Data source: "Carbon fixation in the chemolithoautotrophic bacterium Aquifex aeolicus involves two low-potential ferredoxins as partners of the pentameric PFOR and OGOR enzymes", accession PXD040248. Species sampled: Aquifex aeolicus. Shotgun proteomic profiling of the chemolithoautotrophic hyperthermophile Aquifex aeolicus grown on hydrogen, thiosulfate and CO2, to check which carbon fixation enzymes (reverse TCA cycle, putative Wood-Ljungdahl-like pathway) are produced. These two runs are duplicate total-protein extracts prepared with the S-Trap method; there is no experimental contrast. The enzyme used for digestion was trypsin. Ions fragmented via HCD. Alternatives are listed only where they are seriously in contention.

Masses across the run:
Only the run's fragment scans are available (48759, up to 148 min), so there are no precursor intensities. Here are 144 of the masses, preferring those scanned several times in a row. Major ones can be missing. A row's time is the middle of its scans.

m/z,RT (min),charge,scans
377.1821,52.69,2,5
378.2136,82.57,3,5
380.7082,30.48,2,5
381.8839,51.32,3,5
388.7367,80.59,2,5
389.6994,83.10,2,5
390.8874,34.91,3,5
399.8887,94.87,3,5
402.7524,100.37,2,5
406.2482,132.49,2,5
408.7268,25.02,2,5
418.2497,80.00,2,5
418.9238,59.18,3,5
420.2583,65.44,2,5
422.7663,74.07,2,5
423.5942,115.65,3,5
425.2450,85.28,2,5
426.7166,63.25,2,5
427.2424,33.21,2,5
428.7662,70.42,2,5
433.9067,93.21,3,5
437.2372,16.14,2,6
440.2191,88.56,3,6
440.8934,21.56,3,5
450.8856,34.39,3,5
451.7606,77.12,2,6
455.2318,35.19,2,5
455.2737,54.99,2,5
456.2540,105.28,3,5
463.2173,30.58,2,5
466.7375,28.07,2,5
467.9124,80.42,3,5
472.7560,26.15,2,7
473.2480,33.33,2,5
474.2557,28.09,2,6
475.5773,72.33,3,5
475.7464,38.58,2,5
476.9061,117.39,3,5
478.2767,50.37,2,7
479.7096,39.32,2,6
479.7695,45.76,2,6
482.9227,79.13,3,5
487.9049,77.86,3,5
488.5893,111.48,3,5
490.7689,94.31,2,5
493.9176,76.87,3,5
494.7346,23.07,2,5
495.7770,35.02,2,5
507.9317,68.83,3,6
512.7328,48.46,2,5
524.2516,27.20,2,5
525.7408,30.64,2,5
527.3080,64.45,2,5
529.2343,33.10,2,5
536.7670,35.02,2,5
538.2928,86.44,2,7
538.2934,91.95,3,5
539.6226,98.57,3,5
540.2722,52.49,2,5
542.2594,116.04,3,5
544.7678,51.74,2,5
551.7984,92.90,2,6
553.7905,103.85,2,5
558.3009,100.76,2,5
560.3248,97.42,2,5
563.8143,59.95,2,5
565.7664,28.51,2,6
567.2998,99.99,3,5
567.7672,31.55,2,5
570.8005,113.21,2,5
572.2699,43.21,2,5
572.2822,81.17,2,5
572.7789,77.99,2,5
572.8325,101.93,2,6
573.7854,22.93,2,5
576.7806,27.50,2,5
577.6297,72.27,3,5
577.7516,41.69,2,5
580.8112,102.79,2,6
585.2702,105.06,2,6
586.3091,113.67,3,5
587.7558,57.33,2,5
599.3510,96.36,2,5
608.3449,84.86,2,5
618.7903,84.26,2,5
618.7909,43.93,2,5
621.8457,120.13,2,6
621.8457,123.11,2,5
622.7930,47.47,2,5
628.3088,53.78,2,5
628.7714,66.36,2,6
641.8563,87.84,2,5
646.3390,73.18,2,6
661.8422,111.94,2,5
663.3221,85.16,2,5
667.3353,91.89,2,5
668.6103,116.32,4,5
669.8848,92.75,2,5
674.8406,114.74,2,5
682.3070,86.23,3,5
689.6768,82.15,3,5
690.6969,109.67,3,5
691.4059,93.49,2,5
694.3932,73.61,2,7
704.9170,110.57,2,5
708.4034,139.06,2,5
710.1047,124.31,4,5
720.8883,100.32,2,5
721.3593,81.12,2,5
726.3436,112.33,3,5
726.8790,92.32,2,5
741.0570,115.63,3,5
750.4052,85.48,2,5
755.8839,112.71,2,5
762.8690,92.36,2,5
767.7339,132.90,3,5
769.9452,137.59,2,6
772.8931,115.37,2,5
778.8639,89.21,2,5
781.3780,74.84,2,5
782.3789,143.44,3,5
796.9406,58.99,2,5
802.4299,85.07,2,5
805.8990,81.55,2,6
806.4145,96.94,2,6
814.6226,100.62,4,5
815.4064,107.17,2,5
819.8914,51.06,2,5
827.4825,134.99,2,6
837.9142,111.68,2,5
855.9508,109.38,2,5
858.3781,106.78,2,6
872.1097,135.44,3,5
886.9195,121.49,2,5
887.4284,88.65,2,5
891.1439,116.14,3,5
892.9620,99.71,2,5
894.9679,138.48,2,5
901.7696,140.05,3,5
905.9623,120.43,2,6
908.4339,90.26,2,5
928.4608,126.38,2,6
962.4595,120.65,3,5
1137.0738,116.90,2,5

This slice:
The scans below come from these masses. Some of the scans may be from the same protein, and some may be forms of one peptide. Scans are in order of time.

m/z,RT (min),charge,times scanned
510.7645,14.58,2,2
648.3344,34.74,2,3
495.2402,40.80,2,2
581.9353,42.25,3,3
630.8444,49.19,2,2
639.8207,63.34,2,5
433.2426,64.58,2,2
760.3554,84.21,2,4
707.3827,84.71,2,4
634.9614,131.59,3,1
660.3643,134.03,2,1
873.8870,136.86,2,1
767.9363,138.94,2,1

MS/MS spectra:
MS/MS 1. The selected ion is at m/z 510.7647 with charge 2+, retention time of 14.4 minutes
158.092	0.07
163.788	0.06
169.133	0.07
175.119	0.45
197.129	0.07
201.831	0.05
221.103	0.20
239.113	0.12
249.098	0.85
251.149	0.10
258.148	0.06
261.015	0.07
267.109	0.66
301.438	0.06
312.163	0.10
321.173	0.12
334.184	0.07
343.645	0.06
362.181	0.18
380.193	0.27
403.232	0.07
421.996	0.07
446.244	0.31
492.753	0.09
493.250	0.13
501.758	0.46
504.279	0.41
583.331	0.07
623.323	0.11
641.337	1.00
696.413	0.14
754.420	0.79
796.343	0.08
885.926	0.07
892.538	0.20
Matched peaks: [(175.119, "y1 +R"), (403.232, "y3 +LD"), (504.279, "y4 +T"), (641.337, "y5 +H"), (321.173, "y5²⁺"), (754.420, "y6 +L"), (446.244, "y7²⁺ +H"), (267.109, "b2 +EH"), (380.193, "b3 +L"), (158.092, "y1-NH3"), (623.323, "y5-H2O"), (249.098, "b2-H2O"), (362.181, "b3-H2O"), (239.113, "a2"), (501.758, "precursor-H2O²⁺"), (251.149, "int(HL)")]
First choice: EHLHTLDR
Confidence in the match: 0.99
Close rivals: none
Protein: Protein translocase subunit SecA (secA, O67718)

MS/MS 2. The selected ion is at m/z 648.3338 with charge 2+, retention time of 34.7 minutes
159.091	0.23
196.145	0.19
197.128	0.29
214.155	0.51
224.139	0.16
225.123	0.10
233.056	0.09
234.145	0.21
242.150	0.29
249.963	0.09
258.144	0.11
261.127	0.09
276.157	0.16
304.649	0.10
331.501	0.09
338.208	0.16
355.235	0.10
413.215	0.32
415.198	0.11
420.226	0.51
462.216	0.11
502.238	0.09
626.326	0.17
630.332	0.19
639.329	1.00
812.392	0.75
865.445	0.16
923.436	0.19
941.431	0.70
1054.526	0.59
Matched peaks: [(276.157, "y2 +EK"), (413.215, "y3 +H"), (626.326, "y5 +NV"), (812.392, "y7 +GE"), (941.431, "y8 +E"), (1054.526, "y9 +L"), (242.150, "b2 +QL"), (355.235, "b3 +L"), (258.144, "y2-H2O"), (462.216, "y8-H2O²⁺"), (224.139, "b2-H2O"), (225.123, "b2-NH3"), (338.208, "b3-NH3"), (865.445, "b8-H2O"), (214.155, "a2"), (639.329, "precursor-H2O²⁺")]
First choice: QLLEGENVHEK
Confidence in the match: 0.99
Close rivals: none
Protein: Protein translocase subunit SecA (secA, O67718)

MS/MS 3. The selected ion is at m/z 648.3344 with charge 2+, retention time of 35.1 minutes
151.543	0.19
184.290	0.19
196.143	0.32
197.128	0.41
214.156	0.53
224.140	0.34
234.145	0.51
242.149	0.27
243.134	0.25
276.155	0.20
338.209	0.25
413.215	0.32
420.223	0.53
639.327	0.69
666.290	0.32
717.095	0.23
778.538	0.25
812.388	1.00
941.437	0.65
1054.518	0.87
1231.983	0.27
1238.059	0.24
The same precursor as scan 2 and at about the same time. The peaks in common include scan 2's b2, y2, y3, y7, y8 and y9.
Matched peaks: [(276.155, "y2 +EK"), (413.215, "y3 +H"), (812.388, "y7"), (941.437, "y8 +E"), (1054.518, "y9 +L"), (242.149, "b2 +QL"), (224.140, "b2-H2O"), (338.209, "b3-NH3"), (214.156, "a2"), (639.327, "precursor-H2O²⁺"), (243.134, "int(LE)")]
First choice: QLLEGENVHEK
Confidence in the match: 0.99
Close rivals: none
Protein: Protein translocase subunit SecA (secA, O67718)

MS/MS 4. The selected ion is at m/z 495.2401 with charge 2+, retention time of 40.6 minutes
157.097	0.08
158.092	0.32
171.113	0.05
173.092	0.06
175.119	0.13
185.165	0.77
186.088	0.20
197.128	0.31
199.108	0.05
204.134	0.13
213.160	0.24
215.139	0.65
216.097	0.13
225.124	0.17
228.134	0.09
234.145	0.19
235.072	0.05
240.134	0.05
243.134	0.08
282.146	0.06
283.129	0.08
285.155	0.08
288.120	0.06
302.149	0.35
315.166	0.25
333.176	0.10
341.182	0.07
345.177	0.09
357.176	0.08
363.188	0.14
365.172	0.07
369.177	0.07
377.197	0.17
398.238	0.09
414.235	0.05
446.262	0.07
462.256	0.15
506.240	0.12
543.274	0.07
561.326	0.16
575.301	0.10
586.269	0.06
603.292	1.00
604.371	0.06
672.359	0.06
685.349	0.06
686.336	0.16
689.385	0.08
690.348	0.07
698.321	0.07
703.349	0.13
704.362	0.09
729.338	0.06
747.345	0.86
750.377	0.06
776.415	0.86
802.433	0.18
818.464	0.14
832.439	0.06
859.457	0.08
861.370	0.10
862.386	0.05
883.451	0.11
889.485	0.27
Matched peaks: [(175.119, "y1 +R"), (377.197, "y3 +AM"), (506.240, "y4 +E"), (603.292, "y5 +P"), (302.149, "y5²⁺"), (747.345, "y7 +GS"), (243.134, "b2 +EI"), (158.092, "y1-NH3"), (586.269, "y5-NH3"), (729.338, "y7-H2O"), (365.172, "y7-H2O²⁺"), (225.124, "b2-H2O"), (282.146, "b3-H2O"), (369.177, "b4-H2O"), (215.139, "a2")]
First choice: EIGSPEAMR
Confidence in the match: 0.99
Close rivals: none
Protein: Protein translocase subunit SecA (secA, O67718)
Apparently also in the isolation window: NAVQEIEGK/2 at m/z 494.26, with b2 186.088, y2 204.134, b3 285.155, y3 333.176, y4 446.262, y5 575.301, y7 802.433

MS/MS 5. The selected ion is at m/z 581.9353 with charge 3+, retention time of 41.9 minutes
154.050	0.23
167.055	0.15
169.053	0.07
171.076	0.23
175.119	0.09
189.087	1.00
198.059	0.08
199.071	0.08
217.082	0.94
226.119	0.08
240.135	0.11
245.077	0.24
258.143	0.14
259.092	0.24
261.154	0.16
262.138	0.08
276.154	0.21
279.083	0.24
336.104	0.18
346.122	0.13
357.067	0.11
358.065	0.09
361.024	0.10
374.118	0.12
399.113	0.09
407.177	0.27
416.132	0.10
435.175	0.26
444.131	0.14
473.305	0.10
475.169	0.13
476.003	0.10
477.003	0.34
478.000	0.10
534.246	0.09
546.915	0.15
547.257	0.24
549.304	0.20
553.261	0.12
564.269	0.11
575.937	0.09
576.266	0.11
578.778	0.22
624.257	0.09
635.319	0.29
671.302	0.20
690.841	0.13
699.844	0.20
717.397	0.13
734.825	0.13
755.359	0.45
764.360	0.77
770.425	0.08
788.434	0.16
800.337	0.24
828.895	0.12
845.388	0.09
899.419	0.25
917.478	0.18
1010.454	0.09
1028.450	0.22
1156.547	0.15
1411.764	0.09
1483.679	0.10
Matched peaks: [(276.154, "y2 +EK"), (534.246, "y4 +EE"), (671.302, "y5 +H"), (800.337, "y6 +E"), (899.419, "y7 +V"), (1028.450, "y8 +E"), (1156.547, "y9 +K"), (578.778, "y9²⁺"), (635.319, "y10²⁺ +I"), (699.844, "y11²⁺ +E"), (764.360, "y12²⁺ +E"), (828.895, "y13²⁺ +E"), (217.082, "b2 +SE"), (346.122, "b3 +E"), (475.169, "b4 +E"), (845.388, "b7 +IKE"), (734.825, "b12²⁺"), (258.143, "y2-H2O"), (1010.454, "y8-H2O"), (690.841, "y11-H2O²⁺"), (755.359, "y12-H2O²⁺"), (199.071, "b2-H2O"), (189.087, "a2"), (575.937, "precursor-H2O³⁺"), (576.266, "precursor-NH3³⁺"), (259.092, "int(EE)")]
First choice: SEEEIKEVEHEEEK
Confidence in the match: 0.99
Close rivals: none
Protein: Protein translocase subunit SecA (secA, O67718)

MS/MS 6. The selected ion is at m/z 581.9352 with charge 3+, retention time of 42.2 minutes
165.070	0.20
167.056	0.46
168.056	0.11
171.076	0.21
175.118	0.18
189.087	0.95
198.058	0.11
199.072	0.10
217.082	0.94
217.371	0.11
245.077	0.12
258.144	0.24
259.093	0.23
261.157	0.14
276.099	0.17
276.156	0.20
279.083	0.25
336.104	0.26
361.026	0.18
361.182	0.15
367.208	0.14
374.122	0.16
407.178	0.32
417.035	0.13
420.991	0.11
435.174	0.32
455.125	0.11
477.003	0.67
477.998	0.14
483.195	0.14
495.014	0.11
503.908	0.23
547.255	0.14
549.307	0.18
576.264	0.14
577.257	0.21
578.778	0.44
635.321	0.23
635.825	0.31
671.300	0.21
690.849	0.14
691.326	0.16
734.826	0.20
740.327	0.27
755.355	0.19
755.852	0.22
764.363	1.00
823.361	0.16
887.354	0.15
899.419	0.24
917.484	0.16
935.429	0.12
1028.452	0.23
Same precursor as scan 5 and at about the same time. Shared peaks include that scan's b12²⁺, y2, y5, y7, y8, y9²⁺, y10²⁺ and y12²⁺.
Matched peaks: [(276.156, "y2 +EK"), (671.300, "y5 +HEE"), (899.419, "y7 +VE"), (1028.452, "y8 +E"), (578.778, "y9²⁺ +K"), (635.321, "y10²⁺ +I"), (764.363, "y12²⁺ +EE"), (217.082, "b2 +SE"), (734.826, "b12²⁺"), (258.144, "y2-H2O"), (691.326, "y11-NH3²⁺"), (755.355, "y12-H2O²⁺"), (755.852, "y12-NH3²⁺"), (199.072, "b2-H2O"), (189.087, "a2"), (576.264, "precursor-NH3³⁺"), (259.093, "int(EE)"), (635.825, "y10²⁺ M+1")]
First choice: SEEEIKEVEHEEEK
Confidence in the match: 0.99
Close rivals: none
Protein: Protein translocase subunit SecA (secA, O67718)

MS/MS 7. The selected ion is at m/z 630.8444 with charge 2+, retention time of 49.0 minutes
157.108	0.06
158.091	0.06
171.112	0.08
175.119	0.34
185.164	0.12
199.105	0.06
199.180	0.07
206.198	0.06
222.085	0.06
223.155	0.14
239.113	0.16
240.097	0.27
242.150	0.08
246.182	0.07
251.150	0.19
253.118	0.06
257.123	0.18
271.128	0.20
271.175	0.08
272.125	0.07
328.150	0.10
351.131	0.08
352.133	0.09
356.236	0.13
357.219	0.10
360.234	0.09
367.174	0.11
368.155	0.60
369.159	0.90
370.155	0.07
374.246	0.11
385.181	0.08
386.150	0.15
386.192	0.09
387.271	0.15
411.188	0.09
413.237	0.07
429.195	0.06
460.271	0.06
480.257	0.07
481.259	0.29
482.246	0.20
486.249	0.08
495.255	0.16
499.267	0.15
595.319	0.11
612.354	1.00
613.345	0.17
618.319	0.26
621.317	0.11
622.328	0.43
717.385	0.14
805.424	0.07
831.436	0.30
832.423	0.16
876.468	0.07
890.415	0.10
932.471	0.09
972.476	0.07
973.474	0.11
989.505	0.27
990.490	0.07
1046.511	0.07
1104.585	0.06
Matched peaks: [(175.119, "y1 +R"), (805.424, "y6"), (876.468, "y7 +A"), (1104.585, "y9 +VE"), (973.474, "b8"), (157.108, "y1-H2O"), (158.091, "y1-NH3"), (271.175, "y2-NH3"), (357.219, "a3"), (622.328, "precursor-NH3²⁺")]
First choice: RVEAQNFQIR
Confidence in the match: 0.90
Close rivals: none
Protein: Protein translocase subunit SecA (secA, O67718)

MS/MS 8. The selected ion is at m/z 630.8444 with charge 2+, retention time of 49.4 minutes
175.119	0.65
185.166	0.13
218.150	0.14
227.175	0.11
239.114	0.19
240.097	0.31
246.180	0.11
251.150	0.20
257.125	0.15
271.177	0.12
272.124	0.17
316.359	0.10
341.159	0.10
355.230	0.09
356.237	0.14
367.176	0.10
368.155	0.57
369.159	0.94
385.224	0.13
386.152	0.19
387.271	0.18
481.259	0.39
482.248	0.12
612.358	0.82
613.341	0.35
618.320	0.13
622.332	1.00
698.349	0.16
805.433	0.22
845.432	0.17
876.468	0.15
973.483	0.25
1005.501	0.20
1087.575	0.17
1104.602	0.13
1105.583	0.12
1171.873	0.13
Same precursor as scan 7 and at about the same time. The peaks in common include scan 7's b8, y1, y6, y7 and y9.
Matched peaks: [(175.119, "y1 +R"), (805.433, "y6"), (876.468, "y7 +A"), (1005.501, "y8 +E"), (1104.602, "y9 +V"), (385.224, "b3 +RVE"), (698.349, "b6 +AQN"), (845.432, "b7 +F"), (973.483, "b8 +Q"), (271.177, "y2-NH3"), (622.332, "precursor-NH3²⁺")]
First choice: RVEAQNFQIR
Confidence in the match: 0.99
Close rivals: none
Protein: Protein translocase subunit SecA (secA, O67718)

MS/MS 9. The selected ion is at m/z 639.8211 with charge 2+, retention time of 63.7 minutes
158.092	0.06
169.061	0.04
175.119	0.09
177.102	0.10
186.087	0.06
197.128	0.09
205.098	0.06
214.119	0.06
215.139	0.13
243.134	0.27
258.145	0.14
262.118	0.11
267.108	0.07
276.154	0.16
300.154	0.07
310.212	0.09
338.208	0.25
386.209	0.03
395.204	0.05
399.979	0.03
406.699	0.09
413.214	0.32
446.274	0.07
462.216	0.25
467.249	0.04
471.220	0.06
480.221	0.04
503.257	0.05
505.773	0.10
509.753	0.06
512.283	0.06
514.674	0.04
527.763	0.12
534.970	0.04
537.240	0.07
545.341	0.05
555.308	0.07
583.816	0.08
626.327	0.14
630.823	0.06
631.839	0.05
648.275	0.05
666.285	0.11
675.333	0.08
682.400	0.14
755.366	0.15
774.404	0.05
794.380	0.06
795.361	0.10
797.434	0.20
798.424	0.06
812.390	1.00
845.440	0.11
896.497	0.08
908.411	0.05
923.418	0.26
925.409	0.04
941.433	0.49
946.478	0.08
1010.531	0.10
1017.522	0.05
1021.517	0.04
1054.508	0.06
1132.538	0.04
Relative to scan 2, this peptide measures about 17.03 Da lighter. Shared peaks include that scan's y2, y3, y5, y7, y8 and y9. Shifted by that mass: that scan's b3 to 338.208.
Matched peaks: [(276.154, "y2 +EK"), (413.214, "y3 +H"), (512.283, "y4 +V"), (626.327, "y5 +N"), (755.366, "y6 +E"), (812.390, "y7 +G"), (406.699, "y7²⁺"), (941.433, "y8 +E"), (471.220, "y8²⁺"), (1054.508, "y9 +L"), (527.763, "y9²⁺"), (338.208, "b3 +[-17.0265]-QLL"), (467.249, "b4 +E"), (1132.538, "b10"), (258.145, "y2-H2O"), (395.204, "y3-H2O"), (794.380, "y7-H2O"), (795.361, "y7-NH3"), (923.418, "y8-H2O"), (462.216, "y8-H2O²⁺"), (197.128, "a2"), (310.212, "a3"), (214.119, "int(NV)"), (215.139, "int(LE-CO)"), (243.134, "int(LE)"), (267.108, "int(HE)"), (300.154, "int(LEG)"), (480.221, "int(ENVH)")]
First choice: [-17.0265]-QLLEGENVHEK
Confidence in the match: 0.99
Close rivals: none
Protein: Protein translocase subunit SecA (secA, O67718)

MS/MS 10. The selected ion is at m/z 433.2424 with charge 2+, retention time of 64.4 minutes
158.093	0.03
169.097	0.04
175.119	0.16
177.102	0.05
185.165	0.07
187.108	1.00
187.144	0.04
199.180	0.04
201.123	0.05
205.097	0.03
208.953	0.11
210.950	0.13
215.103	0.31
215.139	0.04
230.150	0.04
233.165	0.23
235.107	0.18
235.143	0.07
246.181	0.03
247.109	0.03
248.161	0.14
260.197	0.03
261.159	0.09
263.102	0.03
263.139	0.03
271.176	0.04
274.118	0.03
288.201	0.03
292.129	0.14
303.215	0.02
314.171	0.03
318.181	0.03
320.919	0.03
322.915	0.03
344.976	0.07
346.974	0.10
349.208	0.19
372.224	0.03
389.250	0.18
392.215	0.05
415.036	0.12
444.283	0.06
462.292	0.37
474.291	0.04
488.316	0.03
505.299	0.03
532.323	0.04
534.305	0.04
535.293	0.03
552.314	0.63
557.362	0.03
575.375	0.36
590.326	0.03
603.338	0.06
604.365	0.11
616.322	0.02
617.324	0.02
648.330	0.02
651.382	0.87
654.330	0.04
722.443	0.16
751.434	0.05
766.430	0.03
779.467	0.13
Matched peaks: [(175.119, "y1 +R"), (288.201, "y2 +L"), (389.250, "y3 +T"), (552.314, "y4 +Y"), (651.382, "y5 +V"), (215.103, "b2 +DV"), (314.171, "b3 +V"), (158.093, "y1-NH3"), (271.176, "y2-NH3"), (372.224, "y3-NH3"), (534.305, "y4-H2O"), (187.108, "a2"), (187.144, "int(TL-CO)"), (215.139, "int(TL)"), (235.143, "int(VY-CO)"), (263.139, "int(VY)")]
First choice: DVVYTLR
Confidence in the match: 0.99
Close rivals: none
Protein: Protein translocase subunit SecA (secA, O67718)
Apparently also in the isolation window: SGFILTTK/2 at m/z 433.75, with y2 248.161, b3 292.129, y3 349.208, y4 462.292, y5 575.375, y6 722.443, y7 779.467

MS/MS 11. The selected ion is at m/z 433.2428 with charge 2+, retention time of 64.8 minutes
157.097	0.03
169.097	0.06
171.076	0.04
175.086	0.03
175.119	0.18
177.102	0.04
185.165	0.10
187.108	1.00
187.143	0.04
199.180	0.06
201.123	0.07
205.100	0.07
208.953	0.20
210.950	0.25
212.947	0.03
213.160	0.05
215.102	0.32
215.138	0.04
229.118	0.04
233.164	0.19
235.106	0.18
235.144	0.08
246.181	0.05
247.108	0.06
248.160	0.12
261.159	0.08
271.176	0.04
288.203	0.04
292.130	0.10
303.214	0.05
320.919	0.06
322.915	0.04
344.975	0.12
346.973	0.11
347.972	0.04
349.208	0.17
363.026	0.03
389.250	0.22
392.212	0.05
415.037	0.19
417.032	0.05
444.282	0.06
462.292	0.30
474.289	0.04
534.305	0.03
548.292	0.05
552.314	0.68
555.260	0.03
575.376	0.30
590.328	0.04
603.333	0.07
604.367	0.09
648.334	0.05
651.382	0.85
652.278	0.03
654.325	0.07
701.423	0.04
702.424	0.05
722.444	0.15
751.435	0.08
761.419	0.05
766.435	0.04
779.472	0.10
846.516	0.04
The same precursor as scan 10 and at about the same time. Shared peaks include that scan's b2, y1, y2, y3, y4 and y5.
Matched peaks: [(175.119, "y1 +R"), (288.203, "y2 +L"), (389.250, "y3 +T"), (552.314, "y4 +Y"), (651.382, "y5 +V"), (215.102, "b2 +DV"), (271.176, "y2-NH3"), (534.305, "y4-H2O"), (187.108, "a2"), (187.143, "int(TL-CO)"), (215.138, "int(TL)")]
First choice: DVVYTLR
Confidence in the match: 0.99
Close rivals: none
Protein: Protein translocase subunit SecA (secA, O67718)
Apparently also in the isolation window: SGFILTTK/2 at m/z 433.75, with y2 248.160, b3 292.130, y3 349.208, y4 462.292, y5 575.376, y6 722.444

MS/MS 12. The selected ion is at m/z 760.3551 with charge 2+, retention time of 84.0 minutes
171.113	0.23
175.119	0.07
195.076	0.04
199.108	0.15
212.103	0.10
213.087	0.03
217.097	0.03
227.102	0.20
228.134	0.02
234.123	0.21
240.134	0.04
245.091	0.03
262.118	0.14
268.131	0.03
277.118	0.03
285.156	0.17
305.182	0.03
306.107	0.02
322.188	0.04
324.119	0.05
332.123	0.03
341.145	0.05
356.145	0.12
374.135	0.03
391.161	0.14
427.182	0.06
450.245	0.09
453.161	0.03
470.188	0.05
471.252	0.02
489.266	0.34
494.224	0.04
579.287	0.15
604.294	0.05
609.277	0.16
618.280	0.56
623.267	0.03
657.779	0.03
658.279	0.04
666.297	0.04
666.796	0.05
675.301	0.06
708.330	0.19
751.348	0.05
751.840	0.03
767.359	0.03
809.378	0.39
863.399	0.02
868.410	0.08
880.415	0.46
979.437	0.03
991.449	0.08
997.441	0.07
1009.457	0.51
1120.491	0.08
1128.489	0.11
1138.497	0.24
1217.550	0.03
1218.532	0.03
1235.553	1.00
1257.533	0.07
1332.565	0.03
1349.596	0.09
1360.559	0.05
Matched peaks: [(175.119, "y1 +R"), (322.188, "y2 +F"), (450.245, "y3 +Q"), (579.287, "y4 +E"), (708.330, "y5 +E"), (809.378, "y6 +T"), (880.415, "y7 +A"), (1009.457, "y8 +E"), (1138.497, "y9 +E"), (1235.553, "y10 +P"), (618.280, "y10²⁺"), (1349.596, "y11 +N"), (675.301, "y11²⁺"), (171.113, "b2 +GI"), (285.156, "b3 +N"), (991.449, "y8-H2O"), (1120.491, "y9-H2O"), (1217.550, "y10-H2O"), (1218.532, "y10-NH3"), (609.277, "y10-H2O²⁺"), (1332.565, "y11-NH3"), (666.297, "y11-H2O²⁺"), (268.131, "b3-NH3"), (494.224, "b5-NH3"), (623.267, "b6-NH3"), (751.348, "precursor-H2O²⁺"), (751.840, "precursor-NH3²⁺"), (199.108, "int(PE-CO)"), (212.103, "int(NP)"), (227.102, "int(PE)"), (228.134, "int(IN)"), (341.145, "int(NPE)"), (356.145, "int(PEE)"), (427.182, "int(PEEA)"), (470.188, "int(NPEE)"), (666.796, "y11-H2O²⁺ M+1")]
First choice: GINPEEATEEQFR
Confidence in the match: 0.99
Close rivals: none
Protein: Protein translocase subunit SecA (secA, O67718)

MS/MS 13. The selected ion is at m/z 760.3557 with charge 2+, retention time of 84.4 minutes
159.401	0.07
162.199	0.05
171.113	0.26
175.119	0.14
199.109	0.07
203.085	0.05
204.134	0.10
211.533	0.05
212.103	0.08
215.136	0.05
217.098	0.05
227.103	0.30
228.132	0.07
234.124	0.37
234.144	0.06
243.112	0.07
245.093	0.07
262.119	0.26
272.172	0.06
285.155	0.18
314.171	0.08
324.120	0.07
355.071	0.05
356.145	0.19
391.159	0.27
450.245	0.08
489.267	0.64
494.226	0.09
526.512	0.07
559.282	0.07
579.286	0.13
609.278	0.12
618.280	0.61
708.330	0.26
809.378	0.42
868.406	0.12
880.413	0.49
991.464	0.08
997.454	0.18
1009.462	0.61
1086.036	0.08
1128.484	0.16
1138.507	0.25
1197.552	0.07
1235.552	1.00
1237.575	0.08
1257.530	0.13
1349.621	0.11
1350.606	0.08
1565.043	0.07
The same precursor as scan 12 and at about the same time. The peaks in common include scan 12's y4, y5, y6, y7, y8, y9, y10 and y10²⁺.
Matched peaks: [(175.119, "y1 +R"), (450.245, "y3 +QF"), (579.286, "y4 +E"), (708.330, "y5 +E"), (809.378, "y6 +T"), (880.413, "y7 +A"), (1009.462, "y8 +E"), (1138.507, "y9 +E"), (1235.552, "y10 +P"), (618.280, "y10²⁺"), (171.113, "b2 +GI"), (285.155, "b3 +N"), (609.278, "y10-H2O²⁺"), (494.226, "b5-NH3"), (199.109, "int(PE-CO)"), (212.103, "int(NP)"), (227.103, "int(PE)"), (356.145, "int(PEE)")]
First choice: GINPEEATEEQFR
Confidence in the match: 0.99
Close rivals: none
Protein: Protein translocase subunit SecA (secA, O67718)

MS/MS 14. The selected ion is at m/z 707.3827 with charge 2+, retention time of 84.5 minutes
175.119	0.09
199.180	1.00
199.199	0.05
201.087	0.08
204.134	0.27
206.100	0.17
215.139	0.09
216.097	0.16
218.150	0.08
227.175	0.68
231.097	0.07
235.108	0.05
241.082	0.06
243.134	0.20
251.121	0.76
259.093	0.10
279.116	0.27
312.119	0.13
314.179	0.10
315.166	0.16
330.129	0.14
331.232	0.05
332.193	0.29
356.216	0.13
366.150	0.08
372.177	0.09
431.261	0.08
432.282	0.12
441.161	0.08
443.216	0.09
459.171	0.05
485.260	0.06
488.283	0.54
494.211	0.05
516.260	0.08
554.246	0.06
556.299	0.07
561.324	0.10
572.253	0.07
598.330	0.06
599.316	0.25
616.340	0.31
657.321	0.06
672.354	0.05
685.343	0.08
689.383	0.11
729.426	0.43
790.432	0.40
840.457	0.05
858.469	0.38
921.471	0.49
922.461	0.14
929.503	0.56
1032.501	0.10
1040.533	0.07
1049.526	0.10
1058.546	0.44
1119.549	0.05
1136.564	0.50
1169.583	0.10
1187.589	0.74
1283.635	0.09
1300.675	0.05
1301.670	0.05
Matched peaks: [(204.134, "y2 +GK"), (332.193, "y3 +Q"), (431.261, "y4 +V"), (488.283, "y5 +G"), (616.340, "y6 +Q"), (729.426, "y7 +L"), (858.469, "y8 +E"), (929.503, "y9 +A"), (1058.546, "y10 +E"), (1187.589, "y11 +E"), (1300.675, "y12 +L"), (227.175, "b2 +LL"), (356.216, "b3 +E"), (485.260, "b4 +E"), (556.299, "b5 +A"), (685.343, "b6 +E"), (315.166, "y3-NH3"), (599.316, "y6-NH3"), (840.457, "y8-H2O"), (1040.533, "y10-H2O"), (1169.583, "y11-H2O"), (199.180, "a2"), (201.087, "int(EA)"), (215.139, "int(LE-CO)"), (231.097, "int(EE-CO)"), (241.082, "int(EE-H2O)"), (243.134, "int(LE)"), (259.093, "int(EE)"), (312.119, "int(EEA-H2O)"), (330.129, "int(EEA)"), (372.177, "int(LEE)"), (443.216, "int(LEEA)"), (459.171, "int(EEAE)"), (1301.670, "y12 M+1")]
First choice: LLEEAELQGVQGK
Confidence in the match: 0.99
Close rivals: none
Protein: Protein translocase subunit SecA (secA, O67718)
Apparently also in the isolation window: MFSQMTQETLAK/2 at m/z 707.84, with y2 218.150, b2 279.116, y3 331.232, b3 366.150, y4 432.282, y5 561.324, y6 689.383, y7 790.432, y8 921.471, y9 1049.526, y10 1136.564, y11 1283.635

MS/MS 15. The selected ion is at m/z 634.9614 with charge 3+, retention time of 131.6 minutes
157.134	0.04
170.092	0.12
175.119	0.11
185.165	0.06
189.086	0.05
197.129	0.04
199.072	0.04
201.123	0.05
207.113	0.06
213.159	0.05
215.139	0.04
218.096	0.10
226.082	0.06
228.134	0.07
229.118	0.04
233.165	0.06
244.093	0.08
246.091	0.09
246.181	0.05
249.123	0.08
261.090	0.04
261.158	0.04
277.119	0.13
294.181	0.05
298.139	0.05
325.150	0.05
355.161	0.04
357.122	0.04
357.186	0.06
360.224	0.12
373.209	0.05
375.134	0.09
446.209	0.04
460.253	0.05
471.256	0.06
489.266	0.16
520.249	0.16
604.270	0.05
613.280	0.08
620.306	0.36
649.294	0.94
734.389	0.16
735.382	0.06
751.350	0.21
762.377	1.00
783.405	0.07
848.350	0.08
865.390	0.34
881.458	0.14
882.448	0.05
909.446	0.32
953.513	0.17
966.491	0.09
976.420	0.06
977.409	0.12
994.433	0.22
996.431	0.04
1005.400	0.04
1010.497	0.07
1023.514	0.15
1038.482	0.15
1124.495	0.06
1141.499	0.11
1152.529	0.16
Matched peaks: [(246.181, "y2 +VK"), (360.224, "y3 +N"), (489.266, "y4 +E"), (620.306, "y5 +M"), (751.350, "y6 +M"), (865.390, "y7 +N"), (994.433, "y8 +E"), (1141.499, "y9 +F"), (357.186, "b3 +REA"), (520.249, "b4 +Y"), (649.294, "b5 +E"), (325.150, "b5²⁺"), (762.377, "b6 +L"), (909.446, "b7 +F"), (1038.482, "b8 +E"), (1152.529, "b9 +N"), (471.256, "y4-H2O"), (976.420, "y8-H2O"), (977.409, "y8-NH3"), (170.092, "b3-H2O²⁺"), (1010.497, "a8"), (218.096, "int(NM-CO)"), (226.082, "int(EN-H2O)"), (233.165, "int(LF-CO)"), (244.093, "int(EN)"), (246.091, "int(NM)"), (249.123, "int(FE-CO)"), (261.090, "int(ME)"), (261.158, "int(LF)"), (277.119, "int(FE)"), (357.122, "int(ENM-H2O)"), (375.134, "int(ENM)")]
First choice: REAYELFENMMENVK
Confidence in the match: 0.99
Close rivals: none
Protein: Protein translocase subunit SecA (secA, O67718)

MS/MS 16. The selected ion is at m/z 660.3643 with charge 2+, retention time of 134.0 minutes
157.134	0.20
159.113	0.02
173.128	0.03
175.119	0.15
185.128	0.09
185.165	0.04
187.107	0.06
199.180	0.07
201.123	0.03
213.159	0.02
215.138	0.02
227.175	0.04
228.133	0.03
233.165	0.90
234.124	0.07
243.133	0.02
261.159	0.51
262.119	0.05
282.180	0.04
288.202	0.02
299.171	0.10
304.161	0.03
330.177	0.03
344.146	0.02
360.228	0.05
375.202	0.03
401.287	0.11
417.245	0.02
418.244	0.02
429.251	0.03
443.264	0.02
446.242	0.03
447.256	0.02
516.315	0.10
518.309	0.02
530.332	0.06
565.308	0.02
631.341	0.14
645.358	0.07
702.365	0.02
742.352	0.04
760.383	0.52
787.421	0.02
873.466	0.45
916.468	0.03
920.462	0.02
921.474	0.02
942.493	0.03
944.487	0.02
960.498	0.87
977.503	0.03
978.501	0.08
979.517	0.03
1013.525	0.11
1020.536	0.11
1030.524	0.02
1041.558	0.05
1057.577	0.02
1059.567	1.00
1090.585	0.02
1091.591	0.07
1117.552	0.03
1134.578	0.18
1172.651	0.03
Matched peaks: [(175.119, "y1 +R"), (288.202, "y2 +L"), (401.287, "y3 +L"), (516.315, "y4 +D"), (631.341, "y5 +D"), (760.383, "y6 +E"), (873.466, "y7 +L"), (960.498, "y8 +S"), (1059.567, "y9 +V"), (1172.651, "y10 +I"), (261.159, "b2 +FI"), (360.228, "b3 +V"), (447.256, "b4 +S"), (942.493, "y8-H2O"), (1041.558, "y9-H2O"), (429.251, "b4-H2O"), (233.165, "a2"), (159.113, "int(VS-CO)"), (173.128, "int(SL-CO)"), (185.165, "int(IV-CO)"), (187.107, "int(VS)"), (199.180, "int(LL-CO)"), (201.123, "int(SL)"), (213.159, "int(IV)"), (215.138, "int(LE-CO)"), (227.175, "int(LL)"), (243.133, "int(LE)"), (344.146, "int(DDL)")]
First choice: FIVSLEDDLLR
Confidence in the match: 0.99
Close rivals: none
Protein: Protein translocase subunit SecA (secA, O67718)

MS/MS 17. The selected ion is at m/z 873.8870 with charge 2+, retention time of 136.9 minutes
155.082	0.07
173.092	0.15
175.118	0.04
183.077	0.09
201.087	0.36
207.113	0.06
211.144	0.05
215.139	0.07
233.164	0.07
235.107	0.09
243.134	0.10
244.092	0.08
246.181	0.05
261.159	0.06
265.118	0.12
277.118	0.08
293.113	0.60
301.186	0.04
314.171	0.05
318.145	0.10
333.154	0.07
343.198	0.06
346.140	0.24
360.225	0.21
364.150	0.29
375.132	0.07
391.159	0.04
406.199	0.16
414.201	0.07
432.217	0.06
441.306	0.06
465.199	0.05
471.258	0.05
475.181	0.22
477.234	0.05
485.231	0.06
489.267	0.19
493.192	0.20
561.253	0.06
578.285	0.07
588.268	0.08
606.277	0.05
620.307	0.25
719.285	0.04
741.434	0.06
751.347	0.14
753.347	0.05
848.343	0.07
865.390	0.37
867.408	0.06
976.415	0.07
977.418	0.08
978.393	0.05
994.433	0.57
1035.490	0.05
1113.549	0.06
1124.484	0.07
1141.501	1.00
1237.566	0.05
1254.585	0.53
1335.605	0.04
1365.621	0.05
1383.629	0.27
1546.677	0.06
Relative to scan 15, this peptide measures about 156.10 Da lighter. The peaks in common include that scan's y2, y3, y4, y5, y6, y7, y8 and y9. Shifted by that mass: that scan's b3 to 201.087 (b2 here), b4 to 364.150 (b3 here), b5 to 493.192 (b4 here), b6 to 606.277 (b5 here), b7 to 753.347 (b6 here).
Matched peaks: [(246.181, "y2 +VK"), (360.225, "y3 +N"), (489.267, "y4 +E"), (620.307, "y5 +M"), (751.347, "y6 +M"), (865.390, "y7 +N"), (994.433, "y8 +E"), (1141.501, "y9 +F"), (1254.585, "y10 +L"), (1383.629, "y11 +E"), (201.087, "b2 +EA"), (364.150, "b3 +Y"), (493.192, "b4 +E"), (606.277, "b5 +L"), (753.347, "b6 +F"), (343.198, "y3-NH3"), (471.258, "y4-H2O"), (976.415, "y8-H2O"), (1124.484, "y9-NH3"), (1237.566, "y10-NH3"), (1365.621, "y11-H2O"), (183.077, "b2-H2O"), (346.140, "b3-H2O"), (475.181, "b4-H2O"), (588.268, "b5-H2O"), (173.092, "a2"), (465.199, "a4"), (578.285, "a5"), (207.113, "int(AY-CO)"), (215.139, "int(EL-CO)"), (233.164, "int(LF-CO)"), (235.107, "int(AY)"), (243.134, "int(EL)"), (244.092, "int(EN)"), (261.159, "int(LF)"), (265.118, "int(YE-CO)"), (277.118, "int(FE)"), (293.113, "int(YE)"), (375.132, "int(ENM)"), (391.159, "int(FEN)"), (406.199, "int(YEL)"), (477.234, "int(AYEL)"), (977.418, "y8-H2O M+1")]
First choice: EAYELFENMMENVK
Confidence in the match: 0.99
Close rivals: none
Protein: Protein translocase subunit SecA (secA, O67718)

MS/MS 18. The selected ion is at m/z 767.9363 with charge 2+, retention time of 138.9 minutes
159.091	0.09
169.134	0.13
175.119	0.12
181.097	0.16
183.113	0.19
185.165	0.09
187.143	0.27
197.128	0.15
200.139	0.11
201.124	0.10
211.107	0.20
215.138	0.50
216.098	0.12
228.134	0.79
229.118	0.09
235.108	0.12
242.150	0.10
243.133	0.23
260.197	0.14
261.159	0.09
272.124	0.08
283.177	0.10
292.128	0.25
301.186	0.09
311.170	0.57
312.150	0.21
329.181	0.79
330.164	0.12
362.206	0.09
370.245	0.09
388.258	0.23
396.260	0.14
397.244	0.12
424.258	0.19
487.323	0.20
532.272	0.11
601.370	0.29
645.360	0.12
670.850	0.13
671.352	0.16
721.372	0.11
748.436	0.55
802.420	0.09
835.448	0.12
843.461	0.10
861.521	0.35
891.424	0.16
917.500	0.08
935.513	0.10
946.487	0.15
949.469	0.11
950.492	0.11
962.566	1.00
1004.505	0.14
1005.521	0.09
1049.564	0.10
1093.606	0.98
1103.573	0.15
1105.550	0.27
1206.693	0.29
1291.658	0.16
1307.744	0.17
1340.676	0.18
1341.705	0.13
Matched peaks: [(260.197, "y2 +IK"), (388.258, "y3 +Q"), (487.323, "y4 +V"), (601.370, "y5 +N"), (748.436, "y6 +F"), (861.521, "y7 +L"), (962.566, "y8 +T"), (1093.606, "y9 +M"), (1206.693, "y10 +L"), (1307.744, "y11 +T"), (228.134, "b2 +LN"), (329.181, "b3 +T"), (370.245, "y3-H2O"), (211.107, "b2-NH3"), (311.170, "b3-H2O"), (424.258, "b4-H2O"), (200.139, "a2"), (301.186, "a3"), (187.143, "int(TL-CO)"), (197.128, "int(TL-H2O)"), (215.138, "int(TL)"), (216.098, "int(NT)"), (242.150, "int(QI)"), (261.159, "int(LF)"), (362.206, "int(TLF)")]
First choice: LNTLMTLFNVQIK
Confidence in the match: 0.99
Close rivals: none
Protein: Protein translocase subunit SecA (secA, O67718)

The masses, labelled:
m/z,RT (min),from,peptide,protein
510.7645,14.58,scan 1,EHLHTLDR,secA
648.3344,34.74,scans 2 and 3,QLLEGENVHEK,secA
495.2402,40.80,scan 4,EIGSPEAMR,secA
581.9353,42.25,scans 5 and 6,SEEEIKEVEHEEEK,secA
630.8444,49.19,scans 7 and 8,RVEAQNFQIR,secA
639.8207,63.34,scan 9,[-17.0265]-QLLEGENVHEK,secA
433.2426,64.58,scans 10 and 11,DVVYTLR,secA
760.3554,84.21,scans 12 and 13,GINPEEATEEQFR,secA
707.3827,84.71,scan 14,LLEEAELQGVQGK,secA
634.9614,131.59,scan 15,REAYELFENMMENVK,secA
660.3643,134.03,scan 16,FIVSLEDDLLR,secA
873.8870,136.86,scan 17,EAYELFENMMENVK,secA
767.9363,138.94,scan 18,LNTLMTLFNVQIK,secA

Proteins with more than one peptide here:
- Scans 1, 2, 3, 4, 5, 6, 7, 8, 9, 10, 11, 12, 13, 14, 15, 16, 17 and 18: 12 peptides of Protein translocase subunit SecA (secA, O67718). These scans cover residues 614-626, 681-691, 728-737, 752-758, 760-770, 841-849, 866-873, 894-935 and 940-952 of its 984 residues.